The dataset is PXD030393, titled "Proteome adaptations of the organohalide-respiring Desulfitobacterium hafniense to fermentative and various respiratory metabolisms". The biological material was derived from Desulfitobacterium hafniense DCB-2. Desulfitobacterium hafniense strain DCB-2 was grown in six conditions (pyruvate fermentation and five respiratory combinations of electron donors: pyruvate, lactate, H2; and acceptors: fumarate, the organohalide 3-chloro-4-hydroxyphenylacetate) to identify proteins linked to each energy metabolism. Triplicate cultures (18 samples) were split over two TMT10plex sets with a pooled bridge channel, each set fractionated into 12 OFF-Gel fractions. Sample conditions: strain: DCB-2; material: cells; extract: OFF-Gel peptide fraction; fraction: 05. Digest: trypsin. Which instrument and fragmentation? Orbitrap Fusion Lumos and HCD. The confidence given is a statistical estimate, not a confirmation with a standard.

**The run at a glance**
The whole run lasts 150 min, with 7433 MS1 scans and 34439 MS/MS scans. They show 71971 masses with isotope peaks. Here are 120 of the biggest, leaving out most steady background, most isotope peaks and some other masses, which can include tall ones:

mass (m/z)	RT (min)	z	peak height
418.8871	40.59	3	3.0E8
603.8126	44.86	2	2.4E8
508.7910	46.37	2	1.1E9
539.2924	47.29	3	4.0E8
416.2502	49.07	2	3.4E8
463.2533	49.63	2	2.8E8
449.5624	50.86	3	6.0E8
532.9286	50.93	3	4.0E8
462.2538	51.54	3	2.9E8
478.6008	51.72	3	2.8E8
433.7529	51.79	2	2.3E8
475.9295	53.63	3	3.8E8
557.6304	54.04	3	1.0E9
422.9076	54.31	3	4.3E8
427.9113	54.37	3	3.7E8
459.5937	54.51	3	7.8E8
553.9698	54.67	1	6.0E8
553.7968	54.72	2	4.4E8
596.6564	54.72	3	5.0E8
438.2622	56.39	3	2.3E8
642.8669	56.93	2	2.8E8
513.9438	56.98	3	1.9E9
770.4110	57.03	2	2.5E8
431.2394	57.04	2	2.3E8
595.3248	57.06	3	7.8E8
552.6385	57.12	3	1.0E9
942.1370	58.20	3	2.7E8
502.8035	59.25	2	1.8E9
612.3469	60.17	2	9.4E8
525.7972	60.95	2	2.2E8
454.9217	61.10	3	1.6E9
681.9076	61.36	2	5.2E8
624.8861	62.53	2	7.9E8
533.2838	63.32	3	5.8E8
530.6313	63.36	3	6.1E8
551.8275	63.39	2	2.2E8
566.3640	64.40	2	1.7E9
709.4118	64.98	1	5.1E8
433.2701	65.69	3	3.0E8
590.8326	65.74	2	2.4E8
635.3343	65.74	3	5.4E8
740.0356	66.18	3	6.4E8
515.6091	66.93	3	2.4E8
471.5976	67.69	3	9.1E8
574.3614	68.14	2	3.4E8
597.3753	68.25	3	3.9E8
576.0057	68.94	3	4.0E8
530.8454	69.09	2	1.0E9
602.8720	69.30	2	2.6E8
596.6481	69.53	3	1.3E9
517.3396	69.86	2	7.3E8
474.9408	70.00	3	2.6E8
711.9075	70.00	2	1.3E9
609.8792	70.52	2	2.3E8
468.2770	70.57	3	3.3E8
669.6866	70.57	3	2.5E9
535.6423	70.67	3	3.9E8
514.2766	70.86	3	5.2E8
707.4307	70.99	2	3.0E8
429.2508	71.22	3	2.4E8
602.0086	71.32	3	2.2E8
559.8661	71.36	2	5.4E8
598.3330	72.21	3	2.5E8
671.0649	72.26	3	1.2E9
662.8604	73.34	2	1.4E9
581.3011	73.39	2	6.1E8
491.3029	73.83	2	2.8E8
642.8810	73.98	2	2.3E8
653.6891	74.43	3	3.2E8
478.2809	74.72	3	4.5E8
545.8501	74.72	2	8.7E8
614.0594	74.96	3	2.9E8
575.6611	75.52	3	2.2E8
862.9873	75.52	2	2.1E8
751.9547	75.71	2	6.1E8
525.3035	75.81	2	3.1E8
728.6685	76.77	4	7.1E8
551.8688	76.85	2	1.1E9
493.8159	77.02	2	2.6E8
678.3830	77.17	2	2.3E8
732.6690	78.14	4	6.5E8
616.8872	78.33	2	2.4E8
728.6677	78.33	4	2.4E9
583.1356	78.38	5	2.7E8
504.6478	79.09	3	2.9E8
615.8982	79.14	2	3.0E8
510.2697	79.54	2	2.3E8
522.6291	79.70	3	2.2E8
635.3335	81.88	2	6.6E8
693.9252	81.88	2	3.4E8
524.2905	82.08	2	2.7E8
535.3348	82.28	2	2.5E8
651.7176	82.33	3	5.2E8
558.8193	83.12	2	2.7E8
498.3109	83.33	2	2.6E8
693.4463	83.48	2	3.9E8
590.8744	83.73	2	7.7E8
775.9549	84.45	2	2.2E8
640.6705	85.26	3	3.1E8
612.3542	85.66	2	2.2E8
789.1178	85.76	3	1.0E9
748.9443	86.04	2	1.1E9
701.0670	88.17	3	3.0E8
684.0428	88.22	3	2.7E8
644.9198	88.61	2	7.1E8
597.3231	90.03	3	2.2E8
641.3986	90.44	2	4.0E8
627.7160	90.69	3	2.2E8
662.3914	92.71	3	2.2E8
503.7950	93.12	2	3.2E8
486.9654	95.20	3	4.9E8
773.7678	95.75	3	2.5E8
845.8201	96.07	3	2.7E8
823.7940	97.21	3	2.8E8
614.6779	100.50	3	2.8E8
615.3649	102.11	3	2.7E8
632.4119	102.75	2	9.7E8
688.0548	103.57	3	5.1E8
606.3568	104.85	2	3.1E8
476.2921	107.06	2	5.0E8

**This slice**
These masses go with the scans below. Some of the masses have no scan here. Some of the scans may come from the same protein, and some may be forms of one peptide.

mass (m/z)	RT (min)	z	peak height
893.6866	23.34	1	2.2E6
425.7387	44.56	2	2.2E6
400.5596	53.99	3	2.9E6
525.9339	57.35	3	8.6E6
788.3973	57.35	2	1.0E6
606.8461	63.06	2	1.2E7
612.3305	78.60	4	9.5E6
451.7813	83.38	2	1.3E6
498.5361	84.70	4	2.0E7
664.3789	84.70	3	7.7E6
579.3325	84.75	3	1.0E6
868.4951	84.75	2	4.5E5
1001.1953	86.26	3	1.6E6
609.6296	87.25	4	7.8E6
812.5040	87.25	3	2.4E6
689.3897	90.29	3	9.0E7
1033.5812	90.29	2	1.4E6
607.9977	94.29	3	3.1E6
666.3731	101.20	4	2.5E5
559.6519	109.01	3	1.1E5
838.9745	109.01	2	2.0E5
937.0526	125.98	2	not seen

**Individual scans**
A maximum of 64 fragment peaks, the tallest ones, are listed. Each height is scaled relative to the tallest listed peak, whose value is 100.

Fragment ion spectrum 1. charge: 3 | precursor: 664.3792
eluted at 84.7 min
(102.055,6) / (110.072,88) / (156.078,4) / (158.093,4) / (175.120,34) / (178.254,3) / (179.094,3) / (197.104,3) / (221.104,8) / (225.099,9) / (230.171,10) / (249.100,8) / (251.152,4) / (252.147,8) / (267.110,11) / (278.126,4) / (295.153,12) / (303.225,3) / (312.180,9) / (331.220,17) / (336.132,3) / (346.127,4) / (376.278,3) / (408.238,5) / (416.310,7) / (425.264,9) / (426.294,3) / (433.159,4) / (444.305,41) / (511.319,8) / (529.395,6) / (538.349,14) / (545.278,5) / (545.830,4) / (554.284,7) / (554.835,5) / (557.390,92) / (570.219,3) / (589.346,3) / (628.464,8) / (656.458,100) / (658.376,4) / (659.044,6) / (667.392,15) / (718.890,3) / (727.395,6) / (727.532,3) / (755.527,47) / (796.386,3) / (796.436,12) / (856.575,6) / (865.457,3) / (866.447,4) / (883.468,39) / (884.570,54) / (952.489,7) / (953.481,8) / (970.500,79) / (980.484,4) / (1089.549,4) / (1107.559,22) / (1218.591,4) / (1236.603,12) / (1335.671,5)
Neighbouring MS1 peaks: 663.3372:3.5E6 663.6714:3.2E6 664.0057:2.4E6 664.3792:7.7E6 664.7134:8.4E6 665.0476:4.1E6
Candidate: [TMT6plex]-TILVVEHSSEEILHR, 0.99
From: ABC transporter related (Dhaf_3888, B8FSB6)
What each peak is:
ion	m/z
y1	175.120
y2	312.180
y3	425.264
y4	538.349
y5	667.392
y6	796.436
y7	883.468
y8	970.500
y9	1107.559
y9^2+	554.284
y10	1236.603
y11	1335.671
b1	331.220
b2	444.305
b3	557.390
b4	656.458
b5	755.527
b6	884.570
b7^2+	511.319
b8^2+	554.835
b11^2+	727.395
y1-NH3	158.093
y2-NH3	295.153
y3-NH3	408.238
y7-H2O	865.457
y7-NH3	866.447
y8-H2O	952.489
y8-NH3	953.481
y9-H2O	1089.549
y9-H2O^2+	545.278
y10-H2O	1218.591
b2-H2O	426.294
b8-H2O^2+	545.830
b9-H2O^2+	589.346
a1	303.225
a2	416.310
a3	529.395
a4	628.464
a5	727.532
a6	856.575
precursor-H2O^3+	658.376
HS-CO internal	197.104
HS internal	225.099
EH-H2O internal	249.100
LH internal	251.152
EH internal	267.110
SEE internal	346.127
SSEE internal	433.159
E immonium	102.055
H immonium	110.072
tag ion	230.171

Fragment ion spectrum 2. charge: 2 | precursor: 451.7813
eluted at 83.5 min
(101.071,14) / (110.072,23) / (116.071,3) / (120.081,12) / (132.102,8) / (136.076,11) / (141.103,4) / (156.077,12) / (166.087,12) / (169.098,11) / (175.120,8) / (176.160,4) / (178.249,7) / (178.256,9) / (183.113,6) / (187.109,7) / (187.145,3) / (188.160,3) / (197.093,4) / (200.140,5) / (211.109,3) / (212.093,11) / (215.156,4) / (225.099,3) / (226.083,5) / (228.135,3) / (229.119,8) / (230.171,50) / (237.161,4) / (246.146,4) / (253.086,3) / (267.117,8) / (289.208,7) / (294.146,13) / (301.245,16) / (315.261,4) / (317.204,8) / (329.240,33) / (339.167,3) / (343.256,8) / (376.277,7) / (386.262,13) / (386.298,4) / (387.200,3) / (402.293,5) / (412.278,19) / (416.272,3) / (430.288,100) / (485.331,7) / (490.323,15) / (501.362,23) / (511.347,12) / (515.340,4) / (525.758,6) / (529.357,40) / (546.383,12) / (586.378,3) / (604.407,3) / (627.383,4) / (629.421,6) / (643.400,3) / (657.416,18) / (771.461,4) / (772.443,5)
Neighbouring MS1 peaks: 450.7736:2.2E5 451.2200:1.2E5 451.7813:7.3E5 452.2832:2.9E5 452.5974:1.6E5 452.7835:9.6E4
Candidate: [TMT6plex]-ATLAGQL, 0.25; or [TMT6plex]-ATIAGQL, 0.10
Leucine and isoleucine cannot be told apart here.
From: FAD-dependent pyridine nucleotide-disulphide oxidoreductase (Dhaf_0860, B8FX37), if the peptide is right
What each peak is for the leading candidate:
ion	m/z
y1	132.102
b3	515.340
b4	586.378
b5	643.400
b6	771.461
Q immonium	101.071
tag ion	230.171

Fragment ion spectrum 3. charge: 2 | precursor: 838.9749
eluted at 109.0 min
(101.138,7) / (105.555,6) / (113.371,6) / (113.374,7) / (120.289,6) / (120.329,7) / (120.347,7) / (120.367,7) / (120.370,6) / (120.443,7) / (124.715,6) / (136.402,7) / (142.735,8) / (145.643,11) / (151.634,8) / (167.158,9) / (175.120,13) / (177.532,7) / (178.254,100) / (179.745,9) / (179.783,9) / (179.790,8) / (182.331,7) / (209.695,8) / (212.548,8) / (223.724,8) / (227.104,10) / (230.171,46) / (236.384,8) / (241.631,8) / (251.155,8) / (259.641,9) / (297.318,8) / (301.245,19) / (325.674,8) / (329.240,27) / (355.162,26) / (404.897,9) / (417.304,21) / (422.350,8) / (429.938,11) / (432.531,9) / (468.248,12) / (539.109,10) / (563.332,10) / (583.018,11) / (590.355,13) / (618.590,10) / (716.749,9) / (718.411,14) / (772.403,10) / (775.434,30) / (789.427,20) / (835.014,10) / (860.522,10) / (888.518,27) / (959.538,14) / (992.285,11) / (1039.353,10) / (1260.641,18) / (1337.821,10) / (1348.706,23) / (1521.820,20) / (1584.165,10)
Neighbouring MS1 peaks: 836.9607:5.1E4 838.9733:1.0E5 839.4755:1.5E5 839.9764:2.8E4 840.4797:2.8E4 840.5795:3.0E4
Candidate: [TMT6plex]-VAW[Trp->Kynurenin]QGIPEQLFR, 0.90
From: ABC transporter related (Dhaf_3888, B8FSB6)
What each peak is:
ion	m/z
y1	175.120
y4	563.332
y6	789.427
y8	959.538
y11	1348.706
b1	329.240
b3	590.355
b4	718.411
b5	775.434
b6	888.518
y6-NH3	772.403
y10-NH3	1260.641
a1	301.245
a6	860.522
PEQ internal	355.162
IPEQ internal	468.248
tag ion	230.171

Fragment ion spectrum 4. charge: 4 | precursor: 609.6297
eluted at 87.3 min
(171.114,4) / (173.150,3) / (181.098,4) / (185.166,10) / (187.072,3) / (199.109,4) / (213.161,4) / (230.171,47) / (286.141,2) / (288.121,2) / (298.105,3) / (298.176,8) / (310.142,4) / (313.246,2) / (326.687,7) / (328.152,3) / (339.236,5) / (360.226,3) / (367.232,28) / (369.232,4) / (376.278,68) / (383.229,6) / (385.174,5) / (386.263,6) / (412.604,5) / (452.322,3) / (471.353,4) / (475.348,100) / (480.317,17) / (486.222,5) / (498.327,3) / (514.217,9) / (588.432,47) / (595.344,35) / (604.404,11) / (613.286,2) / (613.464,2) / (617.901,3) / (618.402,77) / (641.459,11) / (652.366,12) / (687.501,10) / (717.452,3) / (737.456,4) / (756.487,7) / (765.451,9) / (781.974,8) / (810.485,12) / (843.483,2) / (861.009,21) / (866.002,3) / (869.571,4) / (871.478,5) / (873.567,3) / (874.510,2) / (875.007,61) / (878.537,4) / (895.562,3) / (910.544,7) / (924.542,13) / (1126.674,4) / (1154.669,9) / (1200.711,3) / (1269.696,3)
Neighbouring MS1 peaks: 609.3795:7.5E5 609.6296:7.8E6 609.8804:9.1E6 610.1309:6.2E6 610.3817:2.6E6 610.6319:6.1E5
Candidate: [TMT6plex]-HIN[Deamidated]GLLK[TMT6plex]PTEGEVIVK[TMT6plex], 0.99
From: ABC transporter related (Dhaf_3888, B8FSB6)
What each peak is:
ion	m/z
y1	376.278
y2	475.348
y3	588.432
y4	687.501
y6	873.567
y9	1200.711
b1	367.232
b2	480.317
b3	595.344
b3^2+	298.176
b4	652.366
b4^2+	326.687
b5	765.451
b5^2+	383.229
b6	878.537
b7^2+	618.402
b7^3+	412.604
b9^2+	717.452
b10^2+	781.974
b11^2+	810.485
b12^2+	875.007
b13^2+	924.542
b12-H2O^2+	866.002
a1	339.236
a2	452.322
a5	737.456
GL internal	171.114
PT-H2O internal	181.098
VI-CO internal	185.166
EG internal	187.072
PT internal	199.109
VI internal	213.161
IN[Deamidated]G internal	286.141
TEG internal	288.121
PTE-H2O internal	310.142
PTE internal	328.152
PTEG internal	385.174
LK[TMT6plex] internal	471.353
PTEGE internal	514.217
PTEGEV internal	613.286
GLLK[TMT6plex] internal	641.459
tag ion	230.171

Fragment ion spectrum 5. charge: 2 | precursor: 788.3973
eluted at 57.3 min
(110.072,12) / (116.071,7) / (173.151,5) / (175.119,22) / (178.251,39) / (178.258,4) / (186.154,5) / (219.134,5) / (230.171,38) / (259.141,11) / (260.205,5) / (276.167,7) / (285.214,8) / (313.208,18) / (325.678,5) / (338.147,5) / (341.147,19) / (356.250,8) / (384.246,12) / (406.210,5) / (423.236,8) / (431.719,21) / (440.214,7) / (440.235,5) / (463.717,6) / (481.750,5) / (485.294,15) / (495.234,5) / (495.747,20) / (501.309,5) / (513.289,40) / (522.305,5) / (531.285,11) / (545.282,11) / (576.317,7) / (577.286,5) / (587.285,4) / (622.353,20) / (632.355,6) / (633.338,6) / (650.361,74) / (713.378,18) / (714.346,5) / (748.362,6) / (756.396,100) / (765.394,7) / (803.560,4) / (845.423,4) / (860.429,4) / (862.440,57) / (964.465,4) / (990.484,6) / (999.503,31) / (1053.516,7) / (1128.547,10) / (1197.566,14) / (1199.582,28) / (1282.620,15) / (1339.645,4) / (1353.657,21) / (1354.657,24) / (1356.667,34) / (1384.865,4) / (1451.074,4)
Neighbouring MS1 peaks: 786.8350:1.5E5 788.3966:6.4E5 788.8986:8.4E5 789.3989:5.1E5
Candidate: [TMT6plex]-M[Oxidation]AEHPDQVFTR, 0.99
From: Stage 0 sporulation protein A homolog (Dhaf_1285, B8G223)
What each peak is:
ion	m/z
y1	175.119
y2	276.167
y3	423.236
y4	522.305
y5	650.361
y6	765.394
y7	862.440
y8	999.503
y9	1128.547
y10	1199.582
b3	577.286
b4	714.346
b6^2+	463.717
y2-NH3	259.141
y3-NH3	406.210
y5-H2O	632.355
y5-NH3	633.338
y6-NH3	748.362
y7-NH3	845.423
b2-CH4SO	384.246
b3-CH4SO	513.289
b7-CH4SO	990.484
b9-H2O	1282.620
precursor-CH4SO^2+	756.396
AEH internal	338.147
PDQ internal	341.147
PDQV internal	440.214
PDQVF internal	587.285
H immonium	110.072
tag ion	230.171

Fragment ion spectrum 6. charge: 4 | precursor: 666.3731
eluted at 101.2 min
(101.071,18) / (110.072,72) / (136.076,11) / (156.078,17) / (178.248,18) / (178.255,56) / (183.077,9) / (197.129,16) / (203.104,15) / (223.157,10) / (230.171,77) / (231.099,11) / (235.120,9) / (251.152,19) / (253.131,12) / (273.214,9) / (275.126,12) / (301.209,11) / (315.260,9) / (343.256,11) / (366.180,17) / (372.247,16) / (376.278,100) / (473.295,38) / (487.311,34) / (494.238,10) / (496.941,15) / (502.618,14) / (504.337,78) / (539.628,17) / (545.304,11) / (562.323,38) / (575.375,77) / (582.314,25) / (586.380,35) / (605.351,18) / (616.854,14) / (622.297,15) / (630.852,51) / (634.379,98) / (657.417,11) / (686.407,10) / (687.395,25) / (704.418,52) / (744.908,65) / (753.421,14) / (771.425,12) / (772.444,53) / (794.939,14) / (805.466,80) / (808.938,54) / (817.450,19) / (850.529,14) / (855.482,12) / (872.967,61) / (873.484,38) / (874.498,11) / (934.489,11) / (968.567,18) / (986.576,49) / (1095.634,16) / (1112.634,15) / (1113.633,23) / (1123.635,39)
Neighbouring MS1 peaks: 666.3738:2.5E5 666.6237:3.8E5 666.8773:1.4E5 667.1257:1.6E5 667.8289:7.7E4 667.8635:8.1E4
Candidate: [TMT6plex]-AATLADTLHHIDQQITEAQK[TMT6plex], 0.99
From: Flagellar hook-associated protein 1 (flgK, B8FTW0)
What each peak is:
ion	m/z
y1	376.278
y2	504.337
y3	575.375
y4	704.418
y5	805.466
b1	301.209
b2	372.247
b3	473.295
b4	586.380
b5	657.417
b6	772.444
b8	986.576
b9	1123.635
b9^2+	562.323
b10^2+	630.852
b11^2+	687.395
b12^2+	744.908
b12^3+	496.941
b13^2+	808.938
b13^3+	539.628
b14^2+	872.967
b14^3+	582.314
y2-NH3	487.311
y4-H2O	686.407
b7-H2O	855.482
b8-H2O	968.567
a1	273.214
TE-CO internal	203.104
LH-CO internal	223.157
TE internal	231.099
LH internal	251.152
HH internal	275.126
HID internal	366.180
HIDQ internal	494.238
Q immonium	101.071
H immonium	110.072
tag ion	230.171

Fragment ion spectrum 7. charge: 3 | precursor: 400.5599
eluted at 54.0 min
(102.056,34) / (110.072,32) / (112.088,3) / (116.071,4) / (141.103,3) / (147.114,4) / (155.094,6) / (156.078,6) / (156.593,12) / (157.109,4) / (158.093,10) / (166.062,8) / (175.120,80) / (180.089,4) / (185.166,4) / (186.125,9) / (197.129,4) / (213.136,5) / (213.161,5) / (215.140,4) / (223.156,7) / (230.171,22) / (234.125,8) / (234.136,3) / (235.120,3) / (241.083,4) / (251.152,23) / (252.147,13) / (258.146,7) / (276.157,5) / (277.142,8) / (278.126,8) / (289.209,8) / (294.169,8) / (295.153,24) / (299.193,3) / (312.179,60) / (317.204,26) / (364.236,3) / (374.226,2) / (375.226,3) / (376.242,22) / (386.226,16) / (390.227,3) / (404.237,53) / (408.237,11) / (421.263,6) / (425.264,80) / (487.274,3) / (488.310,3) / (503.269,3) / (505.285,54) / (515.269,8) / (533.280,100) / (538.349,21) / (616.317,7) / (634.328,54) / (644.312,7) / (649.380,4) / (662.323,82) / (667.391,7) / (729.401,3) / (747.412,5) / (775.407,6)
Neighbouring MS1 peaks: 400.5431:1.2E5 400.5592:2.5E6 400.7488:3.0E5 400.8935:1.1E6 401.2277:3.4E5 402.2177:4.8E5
Against scan 1, this peptide measures about 791.46 Da lighter. Recurring here: scan 1's y1, y2, y3, y4 and y5.
Candidate: [TMT6plex]-SSEEILHR, 0.99
From: ABC transporter related (Dhaf_3888, B8FSB6)
What each peak is:
ion	m/z
y1	175.120
y2	312.179
y2^2+	156.593
y3	425.264
y3^2+	213.136
y4	538.349
y5	667.391
b1	317.204
b2	404.237
b3	533.280
b4	662.323
b5	775.407
y1-H2O	157.109
y1-NH3	158.093
y2-H2O	294.169
y2-NH3	295.153
y3-NH3	408.237
y5-H2O	649.380
b2-H2O	386.226
b3-H2O	515.269
b4-H2O	644.312
a1	289.209
a2	376.242
a3	505.285
a4	634.328
a5	747.412
LH-CO internal	223.156
LH internal	251.152
ILH internal	364.236
E immonium	102.056
H immonium	110.072
R-NH3 immonium	112.088
tag ion	230.171

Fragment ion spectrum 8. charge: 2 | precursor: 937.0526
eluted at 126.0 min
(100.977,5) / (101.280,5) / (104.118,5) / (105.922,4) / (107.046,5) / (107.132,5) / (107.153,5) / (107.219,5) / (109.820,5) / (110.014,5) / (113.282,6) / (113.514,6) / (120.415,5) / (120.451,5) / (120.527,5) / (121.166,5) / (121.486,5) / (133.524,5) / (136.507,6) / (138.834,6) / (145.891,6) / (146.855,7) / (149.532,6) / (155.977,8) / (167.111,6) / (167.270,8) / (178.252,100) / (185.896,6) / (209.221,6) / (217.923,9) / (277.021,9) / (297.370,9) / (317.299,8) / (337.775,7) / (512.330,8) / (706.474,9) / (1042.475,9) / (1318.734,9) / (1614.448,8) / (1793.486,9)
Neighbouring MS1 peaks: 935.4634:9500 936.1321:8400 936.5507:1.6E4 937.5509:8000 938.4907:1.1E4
Candidate: unidentified

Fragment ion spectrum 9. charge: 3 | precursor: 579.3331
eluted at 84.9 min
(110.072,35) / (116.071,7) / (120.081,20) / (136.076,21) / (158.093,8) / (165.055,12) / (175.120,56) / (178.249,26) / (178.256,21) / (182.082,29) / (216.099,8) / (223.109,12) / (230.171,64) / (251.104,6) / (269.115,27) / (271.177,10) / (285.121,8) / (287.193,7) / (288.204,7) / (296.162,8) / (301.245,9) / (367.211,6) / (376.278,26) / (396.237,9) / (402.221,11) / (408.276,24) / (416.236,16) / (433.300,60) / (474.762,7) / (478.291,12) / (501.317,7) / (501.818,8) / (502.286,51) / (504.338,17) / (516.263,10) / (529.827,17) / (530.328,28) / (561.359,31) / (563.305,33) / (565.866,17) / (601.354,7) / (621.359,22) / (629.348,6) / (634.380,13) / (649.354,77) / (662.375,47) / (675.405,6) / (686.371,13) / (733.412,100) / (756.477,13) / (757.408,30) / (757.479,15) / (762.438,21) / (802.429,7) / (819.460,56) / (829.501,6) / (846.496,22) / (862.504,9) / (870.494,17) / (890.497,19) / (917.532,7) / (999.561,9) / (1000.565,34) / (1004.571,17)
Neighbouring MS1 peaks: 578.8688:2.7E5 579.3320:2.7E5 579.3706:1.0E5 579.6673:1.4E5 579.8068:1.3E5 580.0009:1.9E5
Candidate: [TMT6plex]-GEFVALAGSNGAGK[TMT6plex], 0.99
From: ABC transporter related (Dhaf_3888, B8FSB6)
What each peak is:
ion	m/z
y1	376.278
y2	433.300
y3	504.338
y4	561.359
y5	675.405
y6	762.438
y7	819.460
y8	890.497
b1	287.193
b2	416.236
b3	563.305
b4	662.375
b5	733.412
b6	846.496
b7	917.532
y7-NH3	802.429
a4	634.380
AGS internal	216.099
F immonium	120.081
tag ion	230.171

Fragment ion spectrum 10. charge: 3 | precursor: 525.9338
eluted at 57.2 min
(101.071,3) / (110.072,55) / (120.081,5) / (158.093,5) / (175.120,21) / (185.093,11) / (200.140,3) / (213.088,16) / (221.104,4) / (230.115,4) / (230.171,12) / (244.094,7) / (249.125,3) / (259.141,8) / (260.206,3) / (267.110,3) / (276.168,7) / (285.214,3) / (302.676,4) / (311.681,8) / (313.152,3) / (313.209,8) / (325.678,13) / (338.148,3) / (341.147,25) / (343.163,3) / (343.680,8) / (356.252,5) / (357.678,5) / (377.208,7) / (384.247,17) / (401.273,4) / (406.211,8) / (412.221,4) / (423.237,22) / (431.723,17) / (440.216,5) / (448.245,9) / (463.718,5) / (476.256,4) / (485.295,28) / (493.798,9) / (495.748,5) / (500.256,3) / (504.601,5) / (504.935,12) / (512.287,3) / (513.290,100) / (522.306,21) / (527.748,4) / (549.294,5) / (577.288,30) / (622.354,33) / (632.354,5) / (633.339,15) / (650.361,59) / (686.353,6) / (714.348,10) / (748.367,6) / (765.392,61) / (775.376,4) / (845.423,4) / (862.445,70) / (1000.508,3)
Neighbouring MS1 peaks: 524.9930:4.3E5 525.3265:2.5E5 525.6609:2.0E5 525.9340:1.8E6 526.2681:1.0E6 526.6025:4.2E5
Same neutral mass as scan 5, in a different charge state and at about the same time. Recurring here: scan 5's b6^2+, y1, y2, y3, y4, y5, y6 and y7.
Candidate: [TMT6plex]-M[Oxidation]AEHPDQVFTR, 0.99
From: Stage 0 sporulation protein A homolog (Dhaf_1285, B8G223)
What each peak is:
ion	m/z
y1	175.120
y2	276.168
y3	423.237
y4	522.306
y5	650.361
y6	765.392
y7	862.445
y7^2+	431.723
y8^2+	500.256
b1	377.208
b2	448.245
b3	577.288
b4	714.348
b4^2+	357.678
b6^2+	463.718
b7^2+	527.748
y1-NH3	158.093
y2-NH3	259.141
y3-NH3	406.211
y5-H2O	632.354
y5-NH3	633.339
y6-NH3	748.367
y7-NH3	845.423
b2-CH4SO	384.247
b3-CH4SO	513.290
a3	549.294
a4	686.353
precursor-CH4SO^3+	504.601
PD-CO internal	185.093
PD internal	213.088
DQ internal	244.094
FT internal	249.125
EH internal	267.110
AEH internal	338.148
PDQ internal	341.147
DQV internal	343.163
PDQV internal	440.216
QVFT internal	476.256
Q immonium	101.071
H immonium	110.072
F immonium	120.081
tag ion	230.171

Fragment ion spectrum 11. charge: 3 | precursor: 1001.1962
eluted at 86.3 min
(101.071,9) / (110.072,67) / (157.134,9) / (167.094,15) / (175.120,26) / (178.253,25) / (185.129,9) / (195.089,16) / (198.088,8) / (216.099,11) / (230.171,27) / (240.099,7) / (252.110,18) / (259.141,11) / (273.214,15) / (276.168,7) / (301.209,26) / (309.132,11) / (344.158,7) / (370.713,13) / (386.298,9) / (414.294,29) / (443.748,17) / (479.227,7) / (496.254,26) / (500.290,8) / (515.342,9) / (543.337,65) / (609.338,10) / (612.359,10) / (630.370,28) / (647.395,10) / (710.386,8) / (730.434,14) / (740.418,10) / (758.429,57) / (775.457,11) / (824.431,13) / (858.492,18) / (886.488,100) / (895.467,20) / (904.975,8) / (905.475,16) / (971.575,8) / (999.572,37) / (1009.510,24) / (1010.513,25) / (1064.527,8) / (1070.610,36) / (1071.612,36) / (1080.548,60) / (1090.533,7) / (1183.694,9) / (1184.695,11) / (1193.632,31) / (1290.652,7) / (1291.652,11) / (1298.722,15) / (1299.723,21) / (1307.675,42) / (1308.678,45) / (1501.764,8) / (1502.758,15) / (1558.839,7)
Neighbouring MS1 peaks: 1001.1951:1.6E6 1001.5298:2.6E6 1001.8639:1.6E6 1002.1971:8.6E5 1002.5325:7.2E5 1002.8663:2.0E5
Candidate: [TMT6plex]-ALESQQIALDTTGHNIANANTIGYTR, 0.99
From: Flagellar hook-associated protein 1 (flgK, B8FTW0)
What each peak is:
ion	m/z
y1	175.120
y2	276.168
y4	496.254
y5	609.338
y6	710.386
y7	824.431
y8	895.467
y9	1009.510
y10	1080.548
y11	1193.632
y12	1307.675
y14	1501.764
b1	301.209
b2	414.294
b3	543.337
b4	630.370
b5	758.429
b6	886.488
b7	999.572
b8	1070.610
b9	1183.694
b10	1298.722
b15^2+	904.975
y2-NH3	259.141
y4-NH3	479.227
y12-NH3	1290.652
b4-H2O	612.359
b5-H2O	740.418
a1	273.214
a2	386.298
a3	515.342
a5	730.434
a6	858.492
a7	971.575
IA-CO internal	157.134
GH-CO internal	167.094
IA internal	185.129
GH internal	195.089
SQ-H2O internal	198.088
SQ internal	216.099
HN internal	252.110
GHN internal	309.132
SQQ internal	344.158
Q immonium	101.071
H immonium	110.072
tag ion	230.171
b15^2+ 13C	905.475
y9 13C	1010.513
b8 13C	1071.612
b9 13C	1184.695
b10 13C	1299.723
y12 13C	1308.678

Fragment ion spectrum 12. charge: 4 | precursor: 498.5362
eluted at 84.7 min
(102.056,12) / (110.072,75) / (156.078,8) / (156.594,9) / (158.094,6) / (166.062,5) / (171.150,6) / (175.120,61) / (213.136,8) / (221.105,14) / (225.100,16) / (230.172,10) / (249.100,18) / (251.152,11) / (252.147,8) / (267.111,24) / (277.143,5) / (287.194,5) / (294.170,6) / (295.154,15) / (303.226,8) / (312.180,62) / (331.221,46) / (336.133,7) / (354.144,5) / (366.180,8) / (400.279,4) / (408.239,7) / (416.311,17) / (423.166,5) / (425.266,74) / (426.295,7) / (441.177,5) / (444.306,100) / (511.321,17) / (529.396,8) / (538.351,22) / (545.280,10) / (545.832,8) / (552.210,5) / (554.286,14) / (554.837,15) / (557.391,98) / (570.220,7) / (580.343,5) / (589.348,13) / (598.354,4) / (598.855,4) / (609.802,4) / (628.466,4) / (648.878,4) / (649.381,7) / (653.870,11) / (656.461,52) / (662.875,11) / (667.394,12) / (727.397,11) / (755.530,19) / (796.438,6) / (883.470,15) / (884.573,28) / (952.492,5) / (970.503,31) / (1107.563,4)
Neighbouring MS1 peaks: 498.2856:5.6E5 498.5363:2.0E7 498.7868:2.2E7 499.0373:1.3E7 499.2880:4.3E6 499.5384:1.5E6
The same neutral mass as scan 1, in a different charge state and at about the same time. The peaks in common include that scan's y3, y4, y5, y6, y7, y8, y9 and y9^2+.
Candidate: [TMT6plex]-TILVVEHSSEEILHR, 0.99
From: ABC transporter related (Dhaf_3888, B8FSB6)
What each peak is:
ion	m/z
y1	175.120
y2	312.180
y2^2+	156.594
y3	425.266
y3^2+	213.136
y4	538.351
y5	667.394
y6	796.438
y7	883.470
y8	970.503
y9	1107.563
y9^2+	554.286
b1	331.221
b2	444.306
b3	557.391
b4	656.461
b5	755.530
b6	884.573
b7^2+	511.321
b8^2+	554.837
b9^2+	598.354
b10^2+	662.875
b11^2+	727.397
y1-NH3	158.094
y2-H2O	294.170
y2-NH3	295.154
y3-NH3	408.239
y5-H2O	649.381
y8-H2O	952.492
y9-H2O^2+	545.280
y10-H2O^2+	609.802
b2-H2O	426.295
b8-H2O^2+	545.832
b9-H2O^2+	589.348
b10-H2O^2+	653.870
a1	303.226
a2	416.311
a3	529.396
a4	628.466
HS internal	225.100
EH-H2O internal	249.100
LH internal	251.152
EH internal	267.111
EHS-H2O internal	336.133
EHS internal	354.144
VEH internal	366.180
EHSS internal	441.177
E immonium	102.056
H immonium	110.072
tag ion	230.172
b9^2+ 13C	598.855

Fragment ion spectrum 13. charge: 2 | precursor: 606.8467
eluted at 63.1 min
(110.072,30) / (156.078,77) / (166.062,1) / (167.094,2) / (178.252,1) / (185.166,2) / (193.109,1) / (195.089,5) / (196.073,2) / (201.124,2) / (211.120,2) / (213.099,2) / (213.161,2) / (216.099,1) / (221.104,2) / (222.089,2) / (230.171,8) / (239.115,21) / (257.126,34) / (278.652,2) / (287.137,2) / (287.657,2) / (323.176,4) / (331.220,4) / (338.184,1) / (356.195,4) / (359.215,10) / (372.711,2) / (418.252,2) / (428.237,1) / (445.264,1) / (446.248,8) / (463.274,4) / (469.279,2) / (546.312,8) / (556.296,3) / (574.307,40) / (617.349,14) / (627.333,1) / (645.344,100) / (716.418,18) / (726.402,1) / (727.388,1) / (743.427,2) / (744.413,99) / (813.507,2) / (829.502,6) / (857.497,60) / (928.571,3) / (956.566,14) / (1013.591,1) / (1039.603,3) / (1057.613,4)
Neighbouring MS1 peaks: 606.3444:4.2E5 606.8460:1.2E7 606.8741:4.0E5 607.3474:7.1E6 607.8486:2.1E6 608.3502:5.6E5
Candidate: [TMT6plex]-ESQAVLVTH, 0.99
From: Flagellar hook-associated protein 1 (flgK, B8FTW0)
What each peak is:
ion	m/z
y1	156.078
y2	257.126
y3	356.195
y4	469.279
b1	359.215
b2	446.248
b3	574.307
b4	645.344
b5	744.413
b6	857.497
b7	956.566
b8	1057.613
y2-H2O	239.115
y3-H2O	338.184
b2-H2O	428.237
b3-H2O	556.296
b4-H2O	627.333
b5-H2O	726.402
b5-NH3	727.388
b8-H2O	1039.603
a1	331.220
a2	418.252
a3	546.312
a4	617.349
a5	716.418
a6	829.502
a7	928.571
VL-CO internal	185.166
VT internal	201.124
VL internal	213.161
SQ internal	216.099
SQA internal	287.137
H immonium	110.072
tag ion	230.171

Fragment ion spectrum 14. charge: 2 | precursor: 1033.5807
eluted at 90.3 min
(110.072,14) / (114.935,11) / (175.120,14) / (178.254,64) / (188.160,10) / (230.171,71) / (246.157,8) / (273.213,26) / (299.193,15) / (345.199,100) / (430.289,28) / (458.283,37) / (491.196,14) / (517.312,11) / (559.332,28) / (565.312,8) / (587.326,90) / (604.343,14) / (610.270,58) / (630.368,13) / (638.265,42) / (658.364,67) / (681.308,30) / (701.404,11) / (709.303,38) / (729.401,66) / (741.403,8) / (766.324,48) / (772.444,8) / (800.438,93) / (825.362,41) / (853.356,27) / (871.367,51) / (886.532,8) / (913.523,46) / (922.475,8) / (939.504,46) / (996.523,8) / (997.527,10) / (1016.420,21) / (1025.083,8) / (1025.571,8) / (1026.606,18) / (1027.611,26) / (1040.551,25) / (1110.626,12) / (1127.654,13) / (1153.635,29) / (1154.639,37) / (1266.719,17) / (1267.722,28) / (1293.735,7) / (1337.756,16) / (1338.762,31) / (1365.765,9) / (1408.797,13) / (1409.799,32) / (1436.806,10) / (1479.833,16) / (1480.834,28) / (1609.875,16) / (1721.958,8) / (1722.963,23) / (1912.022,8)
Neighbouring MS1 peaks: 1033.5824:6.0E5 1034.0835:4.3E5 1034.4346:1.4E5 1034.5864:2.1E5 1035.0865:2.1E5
Candidate: [TMT6plex]-DLEAAAILTPTHSGLTAR, 0.99
From: Pyruvate kinase (Dhaf_2755, B8FWG8)
What each peak is:
ion	m/z
y1	175.120
y2	246.157
y5	517.312
y6	604.343
y7	741.403
y9	939.504
y10	1040.551
y11	1153.635
y12	1266.719
y13	1337.756
y14	1408.797
y15	1479.833
y17	1721.958
b1	345.199
b2	458.283
b3	587.326
b4	658.364
b5	729.401
b6	800.438
b7	913.523
b8	1026.606
b9	1127.654
y9-NH3	922.475
a2	430.289
a3	559.332
a4	630.368
a5	701.404
a6	772.444
H immonium	110.072
tag ion	230.171
y11 13C	1154.639
y15 13C	1480.834

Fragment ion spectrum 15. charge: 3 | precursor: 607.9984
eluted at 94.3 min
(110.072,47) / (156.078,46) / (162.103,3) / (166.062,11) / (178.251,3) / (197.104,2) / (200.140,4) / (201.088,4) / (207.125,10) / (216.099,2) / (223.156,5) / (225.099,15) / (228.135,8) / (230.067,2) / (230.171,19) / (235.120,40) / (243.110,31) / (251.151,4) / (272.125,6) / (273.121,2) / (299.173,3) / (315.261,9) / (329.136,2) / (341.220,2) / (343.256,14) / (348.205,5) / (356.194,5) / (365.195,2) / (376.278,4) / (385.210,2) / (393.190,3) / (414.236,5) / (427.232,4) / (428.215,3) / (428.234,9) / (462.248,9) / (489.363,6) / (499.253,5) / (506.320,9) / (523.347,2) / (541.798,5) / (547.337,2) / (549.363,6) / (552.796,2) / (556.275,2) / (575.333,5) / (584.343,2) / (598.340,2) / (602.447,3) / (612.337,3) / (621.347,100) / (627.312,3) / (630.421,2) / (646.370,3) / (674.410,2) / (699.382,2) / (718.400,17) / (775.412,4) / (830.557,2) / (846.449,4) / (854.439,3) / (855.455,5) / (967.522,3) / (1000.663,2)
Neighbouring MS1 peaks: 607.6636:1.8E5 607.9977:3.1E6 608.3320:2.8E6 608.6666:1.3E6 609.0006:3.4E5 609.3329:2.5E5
Candidate: [TMT6plex]-IYDPHINIAEAISH, 0.99
From: Pyruvate kinase (Dhaf_2755, B8FWG8)
What each peak is:
ion	m/z
y1	156.078
y2	243.110
y3	356.194
y4	427.232
y5	556.275
y6	627.312
y8	854.439
y9	967.522
y10^2+	552.796
b1	343.256
b2	506.320
b3	621.347
b4	718.400
b5	855.455
b5^2+	428.234
b7^2+	541.798
b8^2+	598.340
y2-H2O	225.099
a1	315.261
IN-CO internal	200.140
AE internal	201.088
PH-CO internal	207.125
HI-CO internal	223.156
IN internal	228.135
PH internal	235.120
HI internal	251.151
AEA internal	272.125
NIA internal	299.173
INI internal	341.220
PHI internal	348.205
HIN internal	365.195
IAEA internal	385.210
NIAE internal	428.215
PHIN internal	462.248
PHINI internal	575.333
PHINIA internal	646.370
H immonium	110.072
tag ion	230.171

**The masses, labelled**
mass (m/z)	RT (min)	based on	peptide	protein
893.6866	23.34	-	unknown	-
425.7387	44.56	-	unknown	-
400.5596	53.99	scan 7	[TMT6plex]-SSEEILHR	ABC transporter related (B8FSB6)
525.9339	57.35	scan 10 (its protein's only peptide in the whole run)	[TMT6plex]-M[Oxidation]AEHPDQVFTR	Stage 0 sporulation protein A homolog (B8G223) (rests on one peptide)
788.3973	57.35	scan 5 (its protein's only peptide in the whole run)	[TMT6plex]-M[Oxidation]AEHPDQVFTR	Stage 0 sporulation protein A homolog (B8G223) (rests on one peptide)
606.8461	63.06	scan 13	[TMT6plex]-ESQAVLVTH	flgK
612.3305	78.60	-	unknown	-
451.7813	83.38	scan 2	[TMT6plex]-ATLAGQL (only a guess)	FAD-dependent pyridine nucleotide-disulphide oxidoreductase (B8FX37), if the peptide is right
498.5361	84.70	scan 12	[TMT6plex]-TILVVEHSSEEILHR	ABC transporter related (B8FSB6)
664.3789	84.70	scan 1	[TMT6plex]-TILVVEHSSEEILHR	ABC transporter related (B8FSB6)
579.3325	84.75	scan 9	[TMT6plex]-GEFVALAGSNGAGK[TMT6plex]	ABC transporter related (B8FSB6)
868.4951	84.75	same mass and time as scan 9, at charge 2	[TMT6plex]-GEFVALAGSNGAGK[TMT6plex]	ABC transporter related (B8FSB6)
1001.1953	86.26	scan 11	[TMT6plex]-ALESQQIALDTTGHNIANANTIGYTR	flgK
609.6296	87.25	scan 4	[TMT6plex]-HIN[Deamidated]GLLK[TMT6plex]PTEGEVIVK[TMT6plex]	ABC transporter related (B8FSB6)
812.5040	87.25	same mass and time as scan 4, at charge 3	[TMT6plex]-HIN[Deamidated]GLLK[TMT6plex]PTEGEVIVK[TMT6plex]	ABC transporter related (B8FSB6)
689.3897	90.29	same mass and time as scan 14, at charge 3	[TMT6plex]-DLEAAAILTPTHSGLTAR	Pyruvate kinase (B8FWG8)
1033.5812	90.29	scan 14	[TMT6plex]-DLEAAAILTPTHSGLTAR	Pyruvate kinase (B8FWG8)
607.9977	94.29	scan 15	[TMT6plex]-IYDPHINIAEAISH	Pyruvate kinase (B8FWG8)
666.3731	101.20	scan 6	[TMT6plex]-AATLADTLHHIDQQITEAQK[TMT6plex]	flgK
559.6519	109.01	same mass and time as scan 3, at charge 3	[TMT6plex]-VAW[Trp->Kynurenin]QGIPEQLFR	ABC transporter related (B8FSB6)
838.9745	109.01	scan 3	[TMT6plex]-VAW[Trp->Kynurenin]QGIPEQLFR	ABC transporter related (B8FSB6)
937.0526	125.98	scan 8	unknown	-

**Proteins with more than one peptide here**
- Scans 1, 3, 4, 7, 9 and 12: 5 peptides of ABC transporter related (Dhaf_3888, B8FSB6). These scans cover residues 197-211, 223-234, 345-358 and 364-379 of its 593 residues.
- Scans 6, 11 and 13: 3 peptides of Flagellar hook-associated protein 1 (flgK, B8FTW0). These scans cover residues 14-39, 145-164 and 523-531 of its 583 residues.
- Scans 14 and 15: 2 peptides of Pyruvate kinase (Dhaf_2755, B8FWG8). These scans cover residues 342-355 and 363-380 of its 577 residues.